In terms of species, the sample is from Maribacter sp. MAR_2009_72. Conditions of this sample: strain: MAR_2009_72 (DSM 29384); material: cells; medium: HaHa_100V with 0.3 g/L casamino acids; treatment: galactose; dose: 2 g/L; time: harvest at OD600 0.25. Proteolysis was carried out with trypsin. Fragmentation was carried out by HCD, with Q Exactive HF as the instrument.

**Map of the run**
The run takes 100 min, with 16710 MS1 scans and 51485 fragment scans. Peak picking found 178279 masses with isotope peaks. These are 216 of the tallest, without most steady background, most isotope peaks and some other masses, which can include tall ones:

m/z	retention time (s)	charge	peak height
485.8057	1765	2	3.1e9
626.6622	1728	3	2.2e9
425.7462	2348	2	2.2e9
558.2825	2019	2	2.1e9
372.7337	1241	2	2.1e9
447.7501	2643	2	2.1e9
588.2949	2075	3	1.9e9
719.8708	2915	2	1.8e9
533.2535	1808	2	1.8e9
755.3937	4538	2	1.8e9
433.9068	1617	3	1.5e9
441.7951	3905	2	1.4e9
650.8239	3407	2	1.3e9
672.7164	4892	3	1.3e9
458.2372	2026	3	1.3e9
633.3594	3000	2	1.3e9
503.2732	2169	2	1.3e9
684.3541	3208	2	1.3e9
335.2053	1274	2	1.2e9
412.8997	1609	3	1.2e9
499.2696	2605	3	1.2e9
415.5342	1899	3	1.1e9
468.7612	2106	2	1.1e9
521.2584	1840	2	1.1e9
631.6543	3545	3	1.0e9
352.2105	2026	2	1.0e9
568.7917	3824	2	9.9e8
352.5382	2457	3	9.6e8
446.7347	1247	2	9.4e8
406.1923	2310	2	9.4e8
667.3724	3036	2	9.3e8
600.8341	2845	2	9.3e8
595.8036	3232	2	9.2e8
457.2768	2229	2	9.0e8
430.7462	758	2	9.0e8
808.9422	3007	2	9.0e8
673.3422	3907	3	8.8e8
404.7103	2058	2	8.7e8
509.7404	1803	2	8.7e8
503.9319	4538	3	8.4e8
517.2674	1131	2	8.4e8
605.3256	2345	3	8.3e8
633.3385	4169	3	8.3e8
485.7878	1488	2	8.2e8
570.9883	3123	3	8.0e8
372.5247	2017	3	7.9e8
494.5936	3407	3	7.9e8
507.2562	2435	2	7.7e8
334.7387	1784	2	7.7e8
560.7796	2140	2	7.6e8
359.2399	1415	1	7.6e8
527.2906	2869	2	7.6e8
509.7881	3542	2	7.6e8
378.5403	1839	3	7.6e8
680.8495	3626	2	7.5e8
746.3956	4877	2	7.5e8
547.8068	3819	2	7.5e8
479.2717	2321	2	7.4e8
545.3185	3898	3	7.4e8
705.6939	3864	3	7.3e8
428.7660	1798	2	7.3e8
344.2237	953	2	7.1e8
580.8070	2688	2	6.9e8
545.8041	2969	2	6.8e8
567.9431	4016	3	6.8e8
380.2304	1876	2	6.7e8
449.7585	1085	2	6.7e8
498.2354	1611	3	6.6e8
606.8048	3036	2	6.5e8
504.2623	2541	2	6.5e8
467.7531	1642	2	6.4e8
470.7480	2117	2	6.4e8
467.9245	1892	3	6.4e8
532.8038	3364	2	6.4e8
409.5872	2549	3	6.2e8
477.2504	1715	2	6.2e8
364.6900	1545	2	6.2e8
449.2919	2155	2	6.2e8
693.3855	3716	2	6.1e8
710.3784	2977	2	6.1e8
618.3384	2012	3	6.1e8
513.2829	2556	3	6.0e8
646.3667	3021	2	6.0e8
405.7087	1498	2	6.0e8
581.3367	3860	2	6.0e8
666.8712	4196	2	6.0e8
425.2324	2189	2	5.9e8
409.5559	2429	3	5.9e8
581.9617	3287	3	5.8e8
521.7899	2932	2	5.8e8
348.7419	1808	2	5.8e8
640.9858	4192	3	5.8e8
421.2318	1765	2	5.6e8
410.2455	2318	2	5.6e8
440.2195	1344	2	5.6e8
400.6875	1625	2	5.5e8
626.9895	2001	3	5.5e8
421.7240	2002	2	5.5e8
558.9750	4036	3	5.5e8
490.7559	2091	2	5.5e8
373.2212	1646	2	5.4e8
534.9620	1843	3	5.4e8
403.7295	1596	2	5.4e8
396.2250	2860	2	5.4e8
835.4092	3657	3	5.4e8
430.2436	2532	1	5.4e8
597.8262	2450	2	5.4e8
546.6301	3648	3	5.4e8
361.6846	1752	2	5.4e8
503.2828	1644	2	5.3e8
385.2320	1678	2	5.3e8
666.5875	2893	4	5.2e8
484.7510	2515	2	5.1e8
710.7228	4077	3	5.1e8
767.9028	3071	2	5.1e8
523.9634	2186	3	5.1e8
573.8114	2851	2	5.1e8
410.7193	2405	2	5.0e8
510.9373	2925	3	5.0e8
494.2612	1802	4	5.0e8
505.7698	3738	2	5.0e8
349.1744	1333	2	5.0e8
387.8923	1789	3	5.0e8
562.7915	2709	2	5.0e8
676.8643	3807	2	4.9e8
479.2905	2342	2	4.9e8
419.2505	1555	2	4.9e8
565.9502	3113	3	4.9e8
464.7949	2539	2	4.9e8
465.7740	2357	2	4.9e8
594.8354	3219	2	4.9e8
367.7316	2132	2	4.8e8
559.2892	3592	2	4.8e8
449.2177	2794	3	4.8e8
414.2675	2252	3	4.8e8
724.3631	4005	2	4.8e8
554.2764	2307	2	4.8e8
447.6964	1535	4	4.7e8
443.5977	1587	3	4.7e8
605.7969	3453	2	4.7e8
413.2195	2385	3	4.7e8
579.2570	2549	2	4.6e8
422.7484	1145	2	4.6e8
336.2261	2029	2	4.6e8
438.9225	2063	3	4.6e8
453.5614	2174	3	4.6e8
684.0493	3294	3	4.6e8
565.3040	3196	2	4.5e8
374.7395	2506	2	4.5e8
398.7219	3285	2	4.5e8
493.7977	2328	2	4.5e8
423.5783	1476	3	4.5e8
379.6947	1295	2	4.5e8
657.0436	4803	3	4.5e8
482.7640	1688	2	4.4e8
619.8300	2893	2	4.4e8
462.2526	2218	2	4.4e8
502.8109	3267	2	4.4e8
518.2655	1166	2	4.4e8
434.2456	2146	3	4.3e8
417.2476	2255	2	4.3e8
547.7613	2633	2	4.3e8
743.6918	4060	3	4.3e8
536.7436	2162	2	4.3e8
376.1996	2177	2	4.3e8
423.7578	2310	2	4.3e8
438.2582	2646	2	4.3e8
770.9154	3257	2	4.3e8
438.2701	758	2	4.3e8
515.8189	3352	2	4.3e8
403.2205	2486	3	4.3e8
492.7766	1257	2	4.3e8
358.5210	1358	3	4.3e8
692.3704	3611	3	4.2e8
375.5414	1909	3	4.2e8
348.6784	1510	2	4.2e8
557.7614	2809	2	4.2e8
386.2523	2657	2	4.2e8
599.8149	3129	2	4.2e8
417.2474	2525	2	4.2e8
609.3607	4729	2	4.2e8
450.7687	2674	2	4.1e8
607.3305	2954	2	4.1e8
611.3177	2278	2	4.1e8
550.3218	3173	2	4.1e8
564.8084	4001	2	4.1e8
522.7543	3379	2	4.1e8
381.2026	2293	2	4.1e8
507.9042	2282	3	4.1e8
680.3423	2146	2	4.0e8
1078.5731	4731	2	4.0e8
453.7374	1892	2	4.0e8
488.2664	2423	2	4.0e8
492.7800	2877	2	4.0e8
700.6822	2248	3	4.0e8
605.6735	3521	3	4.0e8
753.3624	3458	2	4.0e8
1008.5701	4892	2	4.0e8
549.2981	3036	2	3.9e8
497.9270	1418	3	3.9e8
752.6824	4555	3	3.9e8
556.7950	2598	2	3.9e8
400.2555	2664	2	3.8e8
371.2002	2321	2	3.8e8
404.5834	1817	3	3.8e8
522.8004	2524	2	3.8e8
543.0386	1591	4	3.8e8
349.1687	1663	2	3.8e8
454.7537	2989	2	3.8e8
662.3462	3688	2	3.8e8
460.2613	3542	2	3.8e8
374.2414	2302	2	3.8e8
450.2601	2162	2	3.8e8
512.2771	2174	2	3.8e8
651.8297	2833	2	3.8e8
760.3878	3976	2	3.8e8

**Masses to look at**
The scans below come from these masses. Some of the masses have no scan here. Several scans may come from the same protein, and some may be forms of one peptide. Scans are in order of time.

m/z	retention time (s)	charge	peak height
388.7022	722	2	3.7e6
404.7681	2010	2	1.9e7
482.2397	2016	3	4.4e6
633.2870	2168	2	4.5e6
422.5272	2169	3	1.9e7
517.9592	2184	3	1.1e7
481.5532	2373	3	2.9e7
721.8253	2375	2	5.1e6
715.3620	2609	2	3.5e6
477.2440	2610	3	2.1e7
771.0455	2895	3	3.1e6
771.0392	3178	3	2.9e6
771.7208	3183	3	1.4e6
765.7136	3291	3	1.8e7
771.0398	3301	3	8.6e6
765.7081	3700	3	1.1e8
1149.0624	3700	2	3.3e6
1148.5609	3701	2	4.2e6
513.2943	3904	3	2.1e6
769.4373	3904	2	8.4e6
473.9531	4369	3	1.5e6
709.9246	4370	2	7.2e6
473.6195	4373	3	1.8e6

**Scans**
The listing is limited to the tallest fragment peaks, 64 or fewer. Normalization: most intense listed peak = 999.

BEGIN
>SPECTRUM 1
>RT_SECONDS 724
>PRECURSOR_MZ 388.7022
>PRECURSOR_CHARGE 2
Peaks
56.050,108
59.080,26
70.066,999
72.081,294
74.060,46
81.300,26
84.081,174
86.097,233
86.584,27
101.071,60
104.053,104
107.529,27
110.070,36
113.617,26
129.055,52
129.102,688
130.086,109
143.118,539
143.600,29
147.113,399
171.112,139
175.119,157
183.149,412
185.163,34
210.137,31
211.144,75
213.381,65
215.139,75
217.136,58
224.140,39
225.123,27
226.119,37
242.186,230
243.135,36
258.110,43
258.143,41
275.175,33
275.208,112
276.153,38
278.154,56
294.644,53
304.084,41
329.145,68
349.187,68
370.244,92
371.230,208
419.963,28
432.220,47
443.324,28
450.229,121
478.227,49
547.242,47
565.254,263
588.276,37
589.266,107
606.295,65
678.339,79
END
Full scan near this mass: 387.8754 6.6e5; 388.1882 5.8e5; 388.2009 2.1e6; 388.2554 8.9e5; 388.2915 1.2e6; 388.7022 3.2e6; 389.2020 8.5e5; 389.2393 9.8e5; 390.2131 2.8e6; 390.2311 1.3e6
What it could be:
- AVQEAMK, very strong
Matched peaks: 72.081 V immonium | 84.081 K-NH3 immonium | 101.071 Q immonium | 104.053 M immonium | 129.102 y1-H2O | 130.086 y1-NH3 | 143.118 a2 | 147.113 y1 | 171.112 b2 | 278.154 y2 | 294.644 y5-H2O^2+ | 329.145 int. QEA | 349.187 y3 | 478.227 y4 | 588.276 y5-H2O | 589.266 y5-NH3 | 606.295 y5

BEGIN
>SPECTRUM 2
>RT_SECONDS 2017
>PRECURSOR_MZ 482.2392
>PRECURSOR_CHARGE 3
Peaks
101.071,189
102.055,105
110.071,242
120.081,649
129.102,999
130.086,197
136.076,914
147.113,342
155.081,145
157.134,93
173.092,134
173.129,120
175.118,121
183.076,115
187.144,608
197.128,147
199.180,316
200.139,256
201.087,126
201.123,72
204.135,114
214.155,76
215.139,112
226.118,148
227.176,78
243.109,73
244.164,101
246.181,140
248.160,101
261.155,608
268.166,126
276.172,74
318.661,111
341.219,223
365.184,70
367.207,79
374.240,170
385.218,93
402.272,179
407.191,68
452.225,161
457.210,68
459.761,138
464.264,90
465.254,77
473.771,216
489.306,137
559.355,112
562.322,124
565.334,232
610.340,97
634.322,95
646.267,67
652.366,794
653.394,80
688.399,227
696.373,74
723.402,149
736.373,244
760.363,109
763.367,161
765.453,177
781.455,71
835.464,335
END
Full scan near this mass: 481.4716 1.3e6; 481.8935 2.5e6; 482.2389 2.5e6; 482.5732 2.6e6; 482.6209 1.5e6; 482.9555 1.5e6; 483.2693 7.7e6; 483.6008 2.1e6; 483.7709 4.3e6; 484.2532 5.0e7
What it could be:
- TLDNQLDLM[+15.9949]HTK, strong
Matched peaks: 101.071 Q immonium | 110.071 H immonium | 129.102 y1-H2O | 130.086 y1-NH3 | 147.113 y1 | 187.144 a2 | 197.128 b2-H2O | 215.139 b2 | 248.160 y2 | 367.207 y3-H2O | 385.218 y3 | 760.363 y6

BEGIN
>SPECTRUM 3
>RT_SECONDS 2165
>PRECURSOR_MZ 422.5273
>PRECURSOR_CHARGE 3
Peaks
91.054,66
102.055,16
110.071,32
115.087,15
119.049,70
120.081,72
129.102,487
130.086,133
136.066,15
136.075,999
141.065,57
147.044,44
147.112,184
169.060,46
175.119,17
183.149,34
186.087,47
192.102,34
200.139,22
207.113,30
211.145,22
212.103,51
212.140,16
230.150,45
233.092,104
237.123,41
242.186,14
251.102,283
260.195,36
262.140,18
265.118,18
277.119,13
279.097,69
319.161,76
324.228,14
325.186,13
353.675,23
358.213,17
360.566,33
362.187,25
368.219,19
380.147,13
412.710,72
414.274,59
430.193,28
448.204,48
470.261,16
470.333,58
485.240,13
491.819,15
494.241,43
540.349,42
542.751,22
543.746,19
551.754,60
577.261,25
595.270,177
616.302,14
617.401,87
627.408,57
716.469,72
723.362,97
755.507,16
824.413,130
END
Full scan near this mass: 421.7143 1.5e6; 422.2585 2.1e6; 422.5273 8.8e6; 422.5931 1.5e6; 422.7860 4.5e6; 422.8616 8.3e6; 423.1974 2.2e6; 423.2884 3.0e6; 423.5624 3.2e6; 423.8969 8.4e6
What it could be:
- YDYTKFEGDK, very strong
Matched peaks: 102.055 E immonium | 120.081 F immonium | 129.102 y1-H2O | 130.086 y1-NH3 | 136.075 Y immonium | 147.112 y1 | 212.140 int. TK-H2O | 230.150 int. TK | 237.123 int. YT-CO | 251.102 a2 | 262.140 y2 | 265.118 int. YT | 277.119 int. FE | 279.097 b2 | 319.161 y3 | 353.675 y6-NH3^2+ | 362.187 y6^2+ | 380.147 int. DYT | 412.710 y7^2+ | 430.193 y4-H2O | 448.204 y4 | 485.240 y8-H2O^2+ | 494.241 y8^2+ | 542.751 y9-H2O^2+ | 551.754 y9^2+ | 577.261 y5-H2O | 595.270 y5 | 723.362 y6 | 824.413 y7

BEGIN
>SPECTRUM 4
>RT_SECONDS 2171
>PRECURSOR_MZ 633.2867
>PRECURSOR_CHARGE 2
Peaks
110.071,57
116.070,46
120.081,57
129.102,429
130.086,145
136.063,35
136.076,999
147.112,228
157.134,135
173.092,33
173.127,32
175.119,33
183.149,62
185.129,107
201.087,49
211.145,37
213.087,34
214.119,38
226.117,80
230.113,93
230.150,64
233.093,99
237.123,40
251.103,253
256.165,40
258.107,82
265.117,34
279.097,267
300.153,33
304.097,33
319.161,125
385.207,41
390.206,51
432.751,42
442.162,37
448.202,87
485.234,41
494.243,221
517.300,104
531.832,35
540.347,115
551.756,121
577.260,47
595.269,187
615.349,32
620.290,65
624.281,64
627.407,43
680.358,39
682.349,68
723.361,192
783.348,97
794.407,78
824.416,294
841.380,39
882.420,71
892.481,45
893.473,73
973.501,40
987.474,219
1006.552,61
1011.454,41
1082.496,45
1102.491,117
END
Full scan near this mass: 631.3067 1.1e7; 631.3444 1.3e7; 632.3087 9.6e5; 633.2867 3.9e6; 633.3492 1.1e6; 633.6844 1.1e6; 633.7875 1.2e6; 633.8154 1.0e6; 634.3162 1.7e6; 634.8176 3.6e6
The same neutral mass as scan 3, at another charge and at about the same time. The peaks in common include that scan's y1, y3, y4, y5, y6, y7, y8^2+ and y9^2+.
What it could be:
- YDYTKFEGDK, very strong
Matched peaks: 120.081 F immonium | 129.102 y1-H2O | 130.086 y1-NH3 | 136.076 Y immonium | 147.112 y1 | 230.150 int. TK | 237.123 int. YT-CO | 251.103 a2 | 265.117 int. YT | 279.097 b2 | 319.161 y3 | 442.162 b3 | 448.202 y4 | 485.234 y8-H2O^2+ | 494.243 y8^2+ | 551.756 y9^2+ | 577.260 y5-H2O | 595.269 y5 | 624.281 precursor-H2O^2+ | 723.361 y6 | 824.416 y7 | 987.474 y8 | 1102.491 y9
Probably co-isolated: ALAEVYGTEDAK, 2+, precursor 633.81. Ions: 185.129 b2 | 256.165 b3 | 385.207 b4 | 620.290 y6 | 783.348 y7 | 882.420 y8 | 1011.454 y9 | 1082.496 y10

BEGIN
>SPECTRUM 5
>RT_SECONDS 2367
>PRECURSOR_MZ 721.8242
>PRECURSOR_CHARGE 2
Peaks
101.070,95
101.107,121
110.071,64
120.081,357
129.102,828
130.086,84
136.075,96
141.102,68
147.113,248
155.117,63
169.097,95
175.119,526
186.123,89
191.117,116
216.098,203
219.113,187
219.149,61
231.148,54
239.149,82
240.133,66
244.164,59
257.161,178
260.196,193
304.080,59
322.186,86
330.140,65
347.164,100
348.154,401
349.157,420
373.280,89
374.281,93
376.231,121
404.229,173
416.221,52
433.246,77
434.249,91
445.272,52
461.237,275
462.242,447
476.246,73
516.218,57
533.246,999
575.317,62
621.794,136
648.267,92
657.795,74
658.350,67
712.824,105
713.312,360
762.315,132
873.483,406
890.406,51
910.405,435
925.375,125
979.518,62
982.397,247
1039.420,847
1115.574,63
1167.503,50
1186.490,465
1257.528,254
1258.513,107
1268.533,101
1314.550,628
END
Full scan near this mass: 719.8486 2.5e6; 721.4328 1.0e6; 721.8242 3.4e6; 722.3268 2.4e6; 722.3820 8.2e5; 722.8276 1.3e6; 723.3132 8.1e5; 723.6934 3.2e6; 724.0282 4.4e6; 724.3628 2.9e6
What it could be:
- KGAFGGYNDWGDR, very strong
Matched peaks: 101.107 a1 | 120.081 F immonium | 136.075 Y immonium | 169.097 b2-NH3 | 175.119 y1 | 186.123 b2 | 191.117 int. AF-CO | 219.113 int. AF | 239.149 b3-H2O | 240.133 b3-NH3 | 257.161 b3 | 330.140 y3-NH3 | 347.164 y3 | 376.231 a4 | 404.229 b4 | 516.218 y4-NH3 | 533.246 y4 | 648.267 y5 | 712.824 precursor-H2O^2+ | 713.312 precursor-NH3^2+ | 762.315 y6 | 910.405 b9 | 925.375 y7 | 982.397 y8 | 1039.420 y9 | 1186.490 y10 | 1257.528 y11 | 1268.533 b12 | 1314.550 y12

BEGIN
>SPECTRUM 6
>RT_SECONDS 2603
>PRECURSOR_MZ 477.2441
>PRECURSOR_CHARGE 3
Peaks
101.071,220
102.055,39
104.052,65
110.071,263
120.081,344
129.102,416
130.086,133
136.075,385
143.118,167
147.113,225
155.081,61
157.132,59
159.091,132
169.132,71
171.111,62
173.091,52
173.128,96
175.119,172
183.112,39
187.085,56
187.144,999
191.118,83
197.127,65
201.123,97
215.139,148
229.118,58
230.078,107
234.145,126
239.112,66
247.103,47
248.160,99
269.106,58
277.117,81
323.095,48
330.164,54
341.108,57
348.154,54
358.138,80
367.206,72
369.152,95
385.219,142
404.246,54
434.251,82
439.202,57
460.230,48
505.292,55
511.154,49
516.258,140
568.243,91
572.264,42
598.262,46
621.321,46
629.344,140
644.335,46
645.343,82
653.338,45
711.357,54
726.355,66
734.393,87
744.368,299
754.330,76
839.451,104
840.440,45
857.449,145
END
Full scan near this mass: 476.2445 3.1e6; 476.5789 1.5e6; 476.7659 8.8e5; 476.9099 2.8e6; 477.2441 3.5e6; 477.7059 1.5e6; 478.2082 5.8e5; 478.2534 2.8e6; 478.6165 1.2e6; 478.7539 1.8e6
What it could be:
- TLDNQLDLMHTK isolated at M+1, very strong
Matched peaks: 101.071 Q immonium | 104.052 M immonium | 110.071 H immonium | 129.102 y1-H2O | 130.086 y1-NH3 | 147.113 y1 | 187.144 a2 | 197.127 b2-H2O | 201.123 int. LD-CO | 215.139 b2 | 229.118 int. LD | 230.078 int. DN | 239.112 int. HT | 248.160 y2 | 269.106 int. MH | 330.164 b3 | 367.206 y3-H2O | 385.219 y3 | 516.258 y4 | 572.264 b5 | 629.344 y5 | 726.355 y6-H2O | 744.368 y6 | 857.449 y7

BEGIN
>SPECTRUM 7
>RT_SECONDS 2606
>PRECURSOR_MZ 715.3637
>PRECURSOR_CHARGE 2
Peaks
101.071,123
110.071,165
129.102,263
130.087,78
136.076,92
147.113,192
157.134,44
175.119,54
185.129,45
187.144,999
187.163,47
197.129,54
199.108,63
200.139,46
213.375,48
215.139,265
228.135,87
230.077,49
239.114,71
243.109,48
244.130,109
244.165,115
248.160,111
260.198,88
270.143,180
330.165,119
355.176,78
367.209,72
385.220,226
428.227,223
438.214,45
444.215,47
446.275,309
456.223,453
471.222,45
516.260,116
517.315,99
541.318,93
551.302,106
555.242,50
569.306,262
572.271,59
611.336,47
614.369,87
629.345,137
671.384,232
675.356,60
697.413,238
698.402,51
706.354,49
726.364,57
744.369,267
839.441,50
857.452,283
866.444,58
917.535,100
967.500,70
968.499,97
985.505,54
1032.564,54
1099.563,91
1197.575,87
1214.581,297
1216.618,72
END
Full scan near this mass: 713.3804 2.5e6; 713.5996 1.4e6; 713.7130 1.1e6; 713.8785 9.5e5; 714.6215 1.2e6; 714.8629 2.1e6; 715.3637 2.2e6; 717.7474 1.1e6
What it could be:
- TLDNQLDLMHTK isolated at M+1, very strong
Matched peaks: 101.071 Q immonium | 110.071 H immonium | 129.102 y1-H2O | 130.087 y1-NH3 | 147.113 y1 | 187.144 a2 | 197.129 b2-H2O | 215.139 b2 | 230.077 int. DN | 239.114 int. HT | 243.109 int. NQ | 248.160 y2 | 330.165 b3 | 367.209 y3-H2O | 385.220 y3 | 471.222 int. LDNQ | 516.260 y4 | 555.242 b5-NH3 | 572.271 b5 | 611.336 y5-H2O | 629.345 y5 | 706.354 precursor-NH3^2+ | 726.364 y6-H2O | 744.369 y6 | 839.441 y7-H2O | 857.452 y7 | 967.500 y8-H2O | 968.499 y8-NH3 | 985.505 y8 | 1099.563 y9 | 1214.581 y10

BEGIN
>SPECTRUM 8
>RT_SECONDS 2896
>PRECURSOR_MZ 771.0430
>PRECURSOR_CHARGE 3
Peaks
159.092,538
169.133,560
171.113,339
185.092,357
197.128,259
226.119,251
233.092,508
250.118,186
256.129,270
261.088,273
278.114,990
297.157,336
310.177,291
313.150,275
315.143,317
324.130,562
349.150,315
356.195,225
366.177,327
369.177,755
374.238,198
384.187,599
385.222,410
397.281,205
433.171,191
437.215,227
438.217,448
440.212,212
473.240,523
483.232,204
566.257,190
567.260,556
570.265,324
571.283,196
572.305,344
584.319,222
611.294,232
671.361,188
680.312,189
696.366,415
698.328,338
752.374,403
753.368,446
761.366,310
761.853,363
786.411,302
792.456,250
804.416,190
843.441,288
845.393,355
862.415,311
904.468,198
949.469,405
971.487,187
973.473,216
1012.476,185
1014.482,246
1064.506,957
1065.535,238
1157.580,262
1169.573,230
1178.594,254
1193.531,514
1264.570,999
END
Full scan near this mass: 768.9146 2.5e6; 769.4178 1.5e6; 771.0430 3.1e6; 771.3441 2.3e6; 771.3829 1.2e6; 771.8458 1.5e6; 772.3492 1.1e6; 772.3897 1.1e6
What it could be:
- GILSM[+15.9949]ANSGPSTNGSQFFITHK isolated at M+1, very weak
- GILSM[+15.9949]ANSGPSTNGSQ[+0.9840]FFITHK, very weak
- GILSM[+15.9949]ANSGPSTN[+0.9840]GSQFFITHK, very weak
Matched peaks, taking the likeliest candidate: 171.113 b2 | 385.222 y3 | 571.283 b6-H2O | 752.374 y14-NH3^2+ | 792.456 y6 | 1178.594 y10

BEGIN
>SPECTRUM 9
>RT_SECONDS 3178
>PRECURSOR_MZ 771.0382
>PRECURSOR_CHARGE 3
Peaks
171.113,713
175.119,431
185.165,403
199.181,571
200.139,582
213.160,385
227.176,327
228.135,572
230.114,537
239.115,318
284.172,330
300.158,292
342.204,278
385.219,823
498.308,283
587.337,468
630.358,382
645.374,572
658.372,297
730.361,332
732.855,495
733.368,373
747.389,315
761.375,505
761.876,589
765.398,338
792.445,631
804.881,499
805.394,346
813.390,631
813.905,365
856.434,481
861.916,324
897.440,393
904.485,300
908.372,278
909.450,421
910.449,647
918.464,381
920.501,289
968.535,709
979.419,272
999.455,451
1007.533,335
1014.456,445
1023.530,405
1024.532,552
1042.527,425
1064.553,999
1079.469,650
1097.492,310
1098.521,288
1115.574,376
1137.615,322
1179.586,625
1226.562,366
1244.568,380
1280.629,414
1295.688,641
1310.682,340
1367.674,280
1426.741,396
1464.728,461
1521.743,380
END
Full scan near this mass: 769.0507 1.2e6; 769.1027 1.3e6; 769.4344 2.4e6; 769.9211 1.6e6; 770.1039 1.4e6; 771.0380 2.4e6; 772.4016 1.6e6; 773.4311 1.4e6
What it could be:
- GILSM[+15.9949]ANSGPSTN[+0.9840]GSQFFITHK, very strong
Matched peaks: 171.113 b2 | 284.172 y2 | 385.219 y3 | 498.308 y4 | 645.374 y5 | 732.855 y13^2+ | 761.375 y14^2+ | 761.876 y14^2+ isotope | 792.445 y6 | 804.881 y15^2+ | 861.916 y16^2+ | 897.440 y17^2+ | 920.501 y7 | 1007.533 y8 | 1014.456 y19^2+ | 1064.553 y9 | 1179.586 y10 | 1280.629 y11 | 1367.674 y12 | 1464.728 y13 | 1521.743 y14

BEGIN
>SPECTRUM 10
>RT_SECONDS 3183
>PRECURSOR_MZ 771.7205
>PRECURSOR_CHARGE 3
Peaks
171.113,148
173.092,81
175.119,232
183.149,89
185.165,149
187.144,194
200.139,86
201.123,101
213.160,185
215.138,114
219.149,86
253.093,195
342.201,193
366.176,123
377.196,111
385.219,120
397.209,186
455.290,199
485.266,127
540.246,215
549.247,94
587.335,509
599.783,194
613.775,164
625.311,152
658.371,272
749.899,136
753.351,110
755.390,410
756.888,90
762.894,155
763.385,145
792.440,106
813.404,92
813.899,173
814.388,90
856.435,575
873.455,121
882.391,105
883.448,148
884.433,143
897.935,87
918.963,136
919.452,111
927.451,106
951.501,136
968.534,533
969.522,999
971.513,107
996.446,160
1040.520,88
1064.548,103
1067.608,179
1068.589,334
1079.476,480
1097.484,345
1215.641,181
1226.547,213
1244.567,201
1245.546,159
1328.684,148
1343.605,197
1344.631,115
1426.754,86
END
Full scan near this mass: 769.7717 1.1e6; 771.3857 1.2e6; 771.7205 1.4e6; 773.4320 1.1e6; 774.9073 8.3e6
What it could be:
- GILSM[+15.9949]ANSGPSTNGSQFFITHK isolated at M+3, weak
- GILSM[+15.9949]ANSGPSTN[+0.9840]GSQFFITHK isolated at M+2, very weak
Matched peaks, taking the likeliest candidate: 171.113 b2 | 385.219 y3 | 792.440 y6 | 1064.548 y9

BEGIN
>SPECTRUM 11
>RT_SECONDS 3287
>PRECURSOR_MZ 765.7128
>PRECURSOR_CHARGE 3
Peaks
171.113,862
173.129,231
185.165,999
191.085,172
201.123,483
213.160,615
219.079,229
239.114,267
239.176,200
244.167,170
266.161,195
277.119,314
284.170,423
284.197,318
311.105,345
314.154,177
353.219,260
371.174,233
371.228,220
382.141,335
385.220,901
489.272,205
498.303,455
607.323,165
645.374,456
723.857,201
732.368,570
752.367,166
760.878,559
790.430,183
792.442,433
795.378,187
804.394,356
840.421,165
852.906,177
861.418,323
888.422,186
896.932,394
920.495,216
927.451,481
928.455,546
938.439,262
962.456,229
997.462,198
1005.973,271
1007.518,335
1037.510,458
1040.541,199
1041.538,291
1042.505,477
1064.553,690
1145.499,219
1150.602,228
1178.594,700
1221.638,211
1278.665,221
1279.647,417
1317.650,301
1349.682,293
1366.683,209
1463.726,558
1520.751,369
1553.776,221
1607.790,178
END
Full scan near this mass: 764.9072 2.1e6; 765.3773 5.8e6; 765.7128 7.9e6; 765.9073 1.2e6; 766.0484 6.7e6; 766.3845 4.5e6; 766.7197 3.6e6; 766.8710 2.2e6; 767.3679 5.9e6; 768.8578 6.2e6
What it could be:
- GILSMANSGPSTNGSQFFITHK isolated at M+1, very strong
Matched peaks: 171.113 b2 | 173.129 int. LS-CO | 191.085 int. SM-CO | 201.123 int. LS | 219.079 int. SM | 239.114 int. TH | 266.161 y2-H2O | 284.170 y2 | 284.197 b3 | 353.219 b4-H2O | 371.228 b4 | 385.220 y3 | 498.303 y4 | 645.374 y5 | 723.857 y13-NH3^2+ | 732.368 y13^2+ | 752.367 y14-NH3^2+ | 760.878 y14^2+ | 792.442 y6 | 804.394 y15^2+ | 852.906 y16-NH3^2+ | 861.418 y16^2+ | 888.422 y17-NH3^2+ | 896.932 y17^2+ | 920.495 y7 | 928.455 b10 | 962.456 y18^2+ | 1005.973 y19^2+ | 1064.553 y9 | 1178.594 y10 | 1279.647 y11 | 1366.683 y12 | 1463.726 y13 | 1520.751 y14 | 1607.790 y15

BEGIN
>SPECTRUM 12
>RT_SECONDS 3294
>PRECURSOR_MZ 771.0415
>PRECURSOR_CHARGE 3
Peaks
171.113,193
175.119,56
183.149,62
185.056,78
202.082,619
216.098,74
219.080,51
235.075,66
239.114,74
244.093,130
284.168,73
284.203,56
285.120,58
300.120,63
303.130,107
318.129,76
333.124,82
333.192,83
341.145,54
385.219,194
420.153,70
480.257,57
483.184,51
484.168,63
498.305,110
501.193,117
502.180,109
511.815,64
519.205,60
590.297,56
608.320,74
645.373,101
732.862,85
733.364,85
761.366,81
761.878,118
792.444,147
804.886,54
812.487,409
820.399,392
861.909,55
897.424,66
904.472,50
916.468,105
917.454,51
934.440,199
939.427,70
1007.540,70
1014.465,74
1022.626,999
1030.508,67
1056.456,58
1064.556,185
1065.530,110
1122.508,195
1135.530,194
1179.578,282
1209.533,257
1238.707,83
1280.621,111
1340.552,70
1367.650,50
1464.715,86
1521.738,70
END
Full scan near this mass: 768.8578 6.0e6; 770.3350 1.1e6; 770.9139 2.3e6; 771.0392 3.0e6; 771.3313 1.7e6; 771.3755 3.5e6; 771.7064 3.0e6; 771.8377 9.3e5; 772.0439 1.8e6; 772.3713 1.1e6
Same precursor as scan 9, but 2 min later. The peaks in common include that scan's y13, y13^2+, y14, y14^2+, y15^2+, y16^2+, y17^2+ and y19^2+.
What it could be:
- GILSM[+15.9949]ANSGPSTN[+0.9840]GSQFFITHK, very strong
Matched peaks: 171.113 b2 | 284.168 y2 | 333.124 int. M[+15.9949]AN | 385.219 y3 | 420.153 int. SM[+15.9949]AN | 498.305 y4 | 590.297 y10^2+ | 645.373 y5 | 732.862 y13^2+ | 733.364 y13^2+ isotope | 761.366 y14^2+ | 792.444 y6 | 804.886 y15^2+ | 861.909 y16^2+ | 897.424 y17^2+ | 1007.540 y8 | 1014.465 y19^2+ | 1064.556 y9 | 1179.578 y10 | 1280.621 y11 | 1367.650 y12 | 1464.715 y13 | 1521.738 y14

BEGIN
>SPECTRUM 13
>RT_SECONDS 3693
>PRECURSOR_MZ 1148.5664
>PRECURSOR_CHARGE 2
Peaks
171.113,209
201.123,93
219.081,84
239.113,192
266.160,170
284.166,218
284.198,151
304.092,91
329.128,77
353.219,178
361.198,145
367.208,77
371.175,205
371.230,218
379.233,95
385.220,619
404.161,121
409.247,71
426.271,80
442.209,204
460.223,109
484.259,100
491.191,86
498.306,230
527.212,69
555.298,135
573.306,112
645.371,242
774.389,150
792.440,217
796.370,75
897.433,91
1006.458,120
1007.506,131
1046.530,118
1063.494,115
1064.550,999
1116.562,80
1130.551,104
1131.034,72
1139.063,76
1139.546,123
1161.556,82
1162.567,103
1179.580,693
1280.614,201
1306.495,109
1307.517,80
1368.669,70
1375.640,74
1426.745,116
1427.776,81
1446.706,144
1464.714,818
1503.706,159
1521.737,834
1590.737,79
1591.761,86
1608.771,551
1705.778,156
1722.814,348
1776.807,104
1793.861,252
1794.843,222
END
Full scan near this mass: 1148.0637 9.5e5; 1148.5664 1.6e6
What it could be:
- GILSMANSGPSTN[+0.9840]GSQFFITHK isolated at M+1, strong
Matched peaks: 171.113 b2 | 201.123 int. LS | 219.081 int. SM | 239.113 int. TH | 266.160 y2-H2O | 284.198 b3 | 353.219 b4-H2O | 367.208 y3-H2O | 371.230 b4 | 385.220 y3 | 404.161 int. SMAN | 484.259 b5-H2O | 498.306 y4 | 555.298 b6-H2O | 573.306 b6 | 645.371 y5 | 774.389 b8 | 792.440 y6 | 796.370 y15-NH3^2+ | 897.433 y17^2+ | 1006.458 y19^2+ | 1046.530 y9-H2O | 1064.550 y9 | 1139.063 precursor-H2O^2+ | 1139.546 precursor-NH3^2+ | 1161.556 y10-H2O | 1162.567 y10-NH3 | 1179.580 y10 | 1280.614 y11 | 1375.640 b15 | 1446.706 y13-H2O | 1464.714 y13 | 1503.706 y14-H2O | 1521.737 y14 | 1590.737 y15-H2O | 1591.761 y15-NH3 | 1608.771 y15 | 1705.778 y16-NH3 | 1722.814 y16 | 1776.807 y17-NH3 | 1793.861 y17

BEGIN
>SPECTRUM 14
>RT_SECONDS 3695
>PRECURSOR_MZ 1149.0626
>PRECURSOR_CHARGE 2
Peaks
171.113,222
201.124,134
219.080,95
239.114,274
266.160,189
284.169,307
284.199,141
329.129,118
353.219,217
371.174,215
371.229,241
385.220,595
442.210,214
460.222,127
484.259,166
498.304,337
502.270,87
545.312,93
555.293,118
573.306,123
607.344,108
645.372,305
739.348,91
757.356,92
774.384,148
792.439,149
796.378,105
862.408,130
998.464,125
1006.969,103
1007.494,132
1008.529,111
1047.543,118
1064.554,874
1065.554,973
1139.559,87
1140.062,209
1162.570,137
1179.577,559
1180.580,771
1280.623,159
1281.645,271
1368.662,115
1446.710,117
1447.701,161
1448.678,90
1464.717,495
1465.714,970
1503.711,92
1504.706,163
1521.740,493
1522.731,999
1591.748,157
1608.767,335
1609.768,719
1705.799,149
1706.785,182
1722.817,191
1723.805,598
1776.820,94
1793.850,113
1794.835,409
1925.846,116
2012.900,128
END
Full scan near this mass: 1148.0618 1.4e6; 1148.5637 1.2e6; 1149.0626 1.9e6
What it could be:
- GILSMANSGPSTN[+0.9840]GSQFFITHK isolated at M+2, moderate
- GILSMANSGPSTNGSQ[+0.9840]FFITHK isolated at M+2, very weak
Matched peaks, taking the likeliest candidate: 171.113 b2 | 201.124 int. LS | 219.080 int. SM | 239.114 int. TH | 266.160 y2-H2O | 284.169 y2 | 284.199 b3 | 353.219 b4-H2O | 371.229 b4 | 385.220 y3 | 484.259 b5-H2O | 498.304 y4 | 502.270 b5 | 545.312 a6 | 555.293 b6-H2O | 573.306 b6 | 645.372 y5 | 757.356 b8-NH3 | 774.384 b8 | 792.439 y6 | 796.378 y15-NH3^2+ | 998.464 b11-NH3 | 1064.554 y9 | 1065.554 y9 isotope | 1139.559 precursor-NH3^2+ | 1140.062 precursor-NH3^2+ isotope | 1162.570 y10-NH3 | 1179.577 y10 | 1180.580 y10 isotope | 1280.623 y11 | 1446.710 y13-H2O | 1447.701 y13-NH3 | 1464.717 y13 | 1465.714 y13 isotope | 1503.711 y14-H2O | 1504.706 y14-NH3 | 1521.740 y14 | 1522.731 y14 isotope | 1591.748 y15-NH3 | 1608.767 y15 | 1609.768 y15 isotope | 1705.799 y16-NH3 | 1722.817 y16 | 1776.820 y17-NH3 | 1793.850 y17

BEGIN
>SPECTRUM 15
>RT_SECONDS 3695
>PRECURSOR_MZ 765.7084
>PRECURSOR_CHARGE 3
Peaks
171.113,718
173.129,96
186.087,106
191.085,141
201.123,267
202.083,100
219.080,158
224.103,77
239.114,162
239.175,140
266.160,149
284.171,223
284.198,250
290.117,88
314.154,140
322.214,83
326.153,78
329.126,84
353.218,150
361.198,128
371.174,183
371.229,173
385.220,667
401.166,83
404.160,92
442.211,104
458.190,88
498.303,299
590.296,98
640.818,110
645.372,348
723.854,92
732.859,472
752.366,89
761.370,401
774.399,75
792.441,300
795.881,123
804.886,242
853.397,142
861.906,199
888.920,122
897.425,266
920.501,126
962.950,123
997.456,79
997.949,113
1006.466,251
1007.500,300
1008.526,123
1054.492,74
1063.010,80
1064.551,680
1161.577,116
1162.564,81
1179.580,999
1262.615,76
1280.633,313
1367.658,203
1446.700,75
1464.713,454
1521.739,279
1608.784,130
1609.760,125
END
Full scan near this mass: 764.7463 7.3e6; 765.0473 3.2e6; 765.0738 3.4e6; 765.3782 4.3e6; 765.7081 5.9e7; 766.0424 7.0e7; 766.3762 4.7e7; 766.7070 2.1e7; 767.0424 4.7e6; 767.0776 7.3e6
Relative to scan 9, the neutral mass is about 15.99 Da lighter. Recurring here: scan 9's y12, y13, y13^2+, y14, y14^2+, y15^2+, y16^2+ and y17^2+. Shifted by that mass, divided by the ion's charge: scan 9's y19^2+ to 1006.466.
What it could be:
- GILSMANSGPSTN[+0.9840]GSQFFITHK, very strong
Matched peaks: 171.113 b2 | 173.129 int. LS-CO | 186.087 int. AN | 191.085 int. SM-CO | 201.123 int. LS | 202.083 int. NS | 219.080 int. SM | 239.114 int. TH | 266.160 y2-H2O | 284.171 y2 | 284.198 b3 | 290.117 int. SMA | 353.218 b4-H2O | 371.229 b4 | 385.220 y3 | 401.166 int. PSTN[+0.9840] | 404.160 int. SMAN | 458.190 int. PSTN[+0.9840]G | 498.303 y4 | 590.296 y10^2+ | 640.818 y11^2+ | 645.372 y5 | 723.854 y13-H2O^2+ | 732.859 y13^2+ | 752.366 y14-H2O^2+ | 761.370 y14^2+ | 792.441 y6 | 795.881 y15-H2O^2+ | 804.886 y15^2+ | 853.397 y16-NH3^2+ | 861.906 y16^2+ | 888.920 y17-NH3^2+ | 897.425 y17^2+ | 920.501 y7 | 962.950 y18^2+ | 997.456 y19-H2O^2+ | 997.949 y19-NH3^2+ | 1006.466 y19^2+ | 1054.492 y20-NH3^2+ | 1063.010 y20^2+ | 1064.551 y9 | 1161.577 y10-H2O | 1162.564 y10-NH3 | 1179.580 y10 | 1262.615 y11-H2O | 1280.633 y11 | 1367.658 y12 | 1446.700 y13-H2O | 1464.713 y13 | 1521.739 y14

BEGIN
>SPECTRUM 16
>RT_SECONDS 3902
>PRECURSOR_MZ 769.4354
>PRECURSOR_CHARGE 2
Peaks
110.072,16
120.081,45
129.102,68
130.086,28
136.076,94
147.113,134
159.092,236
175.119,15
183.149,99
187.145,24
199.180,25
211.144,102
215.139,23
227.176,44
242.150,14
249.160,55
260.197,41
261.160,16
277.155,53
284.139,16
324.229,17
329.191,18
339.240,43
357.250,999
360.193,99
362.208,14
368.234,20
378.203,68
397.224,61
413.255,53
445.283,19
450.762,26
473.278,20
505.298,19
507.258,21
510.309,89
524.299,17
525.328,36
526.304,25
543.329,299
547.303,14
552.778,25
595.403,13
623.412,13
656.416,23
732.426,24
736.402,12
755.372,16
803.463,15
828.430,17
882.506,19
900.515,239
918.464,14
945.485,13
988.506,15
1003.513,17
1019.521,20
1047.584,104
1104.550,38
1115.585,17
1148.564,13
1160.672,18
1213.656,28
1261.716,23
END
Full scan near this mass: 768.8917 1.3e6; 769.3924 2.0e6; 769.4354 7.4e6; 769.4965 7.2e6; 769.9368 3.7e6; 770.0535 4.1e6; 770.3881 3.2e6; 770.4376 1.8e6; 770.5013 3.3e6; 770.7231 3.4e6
What it could be:
- LYTIFPAGGLSGTLK, very strong
Matched peaks: 120.081 F immonium | 129.102 y1-H2O | 130.086 y1-NH3 | 136.076 Y immonium | 147.113 y1 | 249.160 a2 | 260.197 y2 | 277.155 b2 | 360.193 b3-H2O | 362.208 int. TIF | 378.203 b3 | 450.762 y10^2+ | 473.278 b4-H2O | 505.298 y5 | 524.299 y11^2+ | 732.426 y8 | 803.463 y9 | 882.506 y10-H2O | 900.515 y10 | 1047.584 y11 | 1160.672 y12 | 1261.716 y13

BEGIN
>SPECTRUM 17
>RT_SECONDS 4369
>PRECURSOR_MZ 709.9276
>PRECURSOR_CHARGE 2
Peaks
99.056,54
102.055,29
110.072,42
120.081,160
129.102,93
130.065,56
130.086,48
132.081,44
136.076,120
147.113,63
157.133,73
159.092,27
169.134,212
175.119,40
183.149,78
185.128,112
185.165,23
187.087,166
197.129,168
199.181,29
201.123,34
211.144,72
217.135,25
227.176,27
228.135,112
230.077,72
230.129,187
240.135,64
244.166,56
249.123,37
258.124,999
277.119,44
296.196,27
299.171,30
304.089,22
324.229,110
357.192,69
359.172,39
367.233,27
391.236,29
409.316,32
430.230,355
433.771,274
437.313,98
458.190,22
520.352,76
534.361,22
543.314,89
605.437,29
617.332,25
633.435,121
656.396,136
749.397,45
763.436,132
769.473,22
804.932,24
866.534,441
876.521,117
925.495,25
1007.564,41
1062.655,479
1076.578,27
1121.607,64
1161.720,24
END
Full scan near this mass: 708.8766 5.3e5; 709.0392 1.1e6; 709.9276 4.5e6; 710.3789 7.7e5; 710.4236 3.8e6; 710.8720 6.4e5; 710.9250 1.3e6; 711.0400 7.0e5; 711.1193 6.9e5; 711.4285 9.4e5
What it could be:
- AWVPVPILLPGEK, very strong
Source protein: Microcystin degradation protein MlrC, contains DUF1485 domain (SAMN05192545_0917, A0ABY0U751, Maribacter dokdonensis)
Matched peaks: 102.055 E immonium | 129.102 y1-H2O | 130.086 y1-NH3 | 147.113 y1 | 159.092 W immonium | 169.134 int. VP-CO | 183.149 int. PI-CO | 197.129 int. VP | 199.181 int. IL-CO | 211.144 int. PI | 227.176 int. IL | 230.129 a2 | 258.124 b2 | 296.196 int. VPV | 324.229 int. PIL | 357.192 b3 | 430.230 y4 | 433.771 y8^2+ | 437.313 int. PILL | 520.352 int. PVPIL | 534.361 int. PILLP | 543.314 y5 | 633.435 int. PVPILL | 656.396 y6 | 769.473 y7 | 866.534 y8 | 1062.655 y10 | 1161.720 y11
Probably co-isolated: LALNMISTALMIK, 2+, precursor 709.91. Ions: 185.128 b2 | 391.236 y3 | 763.436 y7 | 876.521 y8 | 1007.564 y9 | 1121.607 y10

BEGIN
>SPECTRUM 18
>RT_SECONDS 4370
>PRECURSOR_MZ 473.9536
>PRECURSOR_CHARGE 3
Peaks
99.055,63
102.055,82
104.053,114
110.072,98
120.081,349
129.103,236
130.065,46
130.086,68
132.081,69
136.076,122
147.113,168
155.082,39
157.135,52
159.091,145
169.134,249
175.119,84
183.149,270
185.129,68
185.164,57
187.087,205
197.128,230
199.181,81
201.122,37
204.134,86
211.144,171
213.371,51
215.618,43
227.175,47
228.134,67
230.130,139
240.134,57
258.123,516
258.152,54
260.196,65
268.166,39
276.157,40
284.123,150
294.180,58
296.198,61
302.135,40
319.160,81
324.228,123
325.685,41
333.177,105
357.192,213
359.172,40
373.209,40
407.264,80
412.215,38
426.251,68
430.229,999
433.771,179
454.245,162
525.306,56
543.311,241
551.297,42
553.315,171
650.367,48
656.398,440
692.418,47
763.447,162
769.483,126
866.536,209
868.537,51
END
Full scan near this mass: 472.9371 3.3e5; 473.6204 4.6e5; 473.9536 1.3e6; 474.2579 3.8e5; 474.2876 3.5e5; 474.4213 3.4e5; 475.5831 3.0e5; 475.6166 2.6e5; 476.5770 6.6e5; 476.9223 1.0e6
What it could be:
- AWVPVPILLPGEK isolated at M+1, very strong
Source protein: Microcystin degradation protein MlrC, contains DUF1485 domain (SAMN05192545_0917, A0ABY0U751, Maribacter dokdonensis)
Matched peaks: 102.055 E immonium | 129.103 y1-H2O | 130.086 y1-NH3 | 147.113 y1 | 155.082 int. PG | 159.091 W immonium | 169.134 int. VP-CO | 183.149 int. PI-CO | 197.128 int. VP | 199.181 int. IL-CO | 211.144 int. PI | 215.618 y4^2+ | 227.175 int. IL | 230.130 a2 | 258.123 b2 | 268.166 int. LPG | 276.157 y2 | 284.123 int. PGE | 294.180 int. PVP | 296.198 int. VPV | 324.228 int. PIL | 333.177 y3 | 357.192 b3 | 407.264 int. PVPI | 412.215 y4-H2O | 426.251 a4 | 430.229 y4 | 433.771 y8^2+ | 454.245 b4 | 525.306 y5-H2O | 543.311 y5 | 553.315 b5 | 650.367 b6 | 656.398 y6 | 763.447 b7 | 769.483 y7 | 866.536 y8

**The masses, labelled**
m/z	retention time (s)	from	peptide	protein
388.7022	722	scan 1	AVQEAMK	-
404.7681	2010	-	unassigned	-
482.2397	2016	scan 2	TLDNQLDLM[+15.9949]HTK	-
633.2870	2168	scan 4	YDYTKFEGDK	-
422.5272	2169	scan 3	YDYTKFEGDK	-
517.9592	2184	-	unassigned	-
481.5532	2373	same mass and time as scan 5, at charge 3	KGAFGGYNDWGDR	-
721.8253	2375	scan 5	KGAFGGYNDWGDR	-
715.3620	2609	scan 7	TLDNQLDLMHTK isolated at M+1	-
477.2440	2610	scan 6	TLDNQLDLMHTK isolated at M+1	-
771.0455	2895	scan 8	GILSM[+15.9949]ANSGPSTNGSQFFITHK isolated at M+1 (only a guess)	-
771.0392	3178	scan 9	GILSM[+15.9949]ANSGPSTN[+0.9840]GSQFFITHK	-
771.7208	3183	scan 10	GILSM[+15.9949]ANSGPSTNGSQFFITHK isolated at M+3 (only a guess)	-
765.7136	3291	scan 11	GILSMANSGPSTNGSQFFITHK isolated at M+1	-
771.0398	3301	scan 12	GILSM[+15.9949]ANSGPSTN[+0.9840]GSQFFITHK	-
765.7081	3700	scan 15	GILSMANSGPSTN[+0.9840]GSQFFITHK	-
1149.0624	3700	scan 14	GILSMANSGPSTN[+0.9840]GSQFFITHK isolated at M+2 (uncertain)	-
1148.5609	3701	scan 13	GILSMANSGPSTN[+0.9840]GSQFFITHK isolated at M+1	-
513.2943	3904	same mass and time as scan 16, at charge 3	LYTIFPAGGLSGTLK	-
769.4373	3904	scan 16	LYTIFPAGGLSGTLK	-
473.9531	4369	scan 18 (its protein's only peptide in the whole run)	AWVPVPILLPGEK isolated at M+1	Microcystin degradation protein MlrC, contains DUF1485 domain (A0ABY0U751) (rests on one peptide)
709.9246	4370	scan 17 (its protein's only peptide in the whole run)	AWVPVPILLPGEK	Microcystin degradation protein MlrC, contains DUF1485 domain (A0ABY0U751) (rests on one peptide)
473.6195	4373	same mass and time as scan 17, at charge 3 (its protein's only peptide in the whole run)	AWVPVPILLPGEK	Microcystin degradation protein MlrC, contains DUF1485 domain (A0ABY0U751) (rests on one peptide)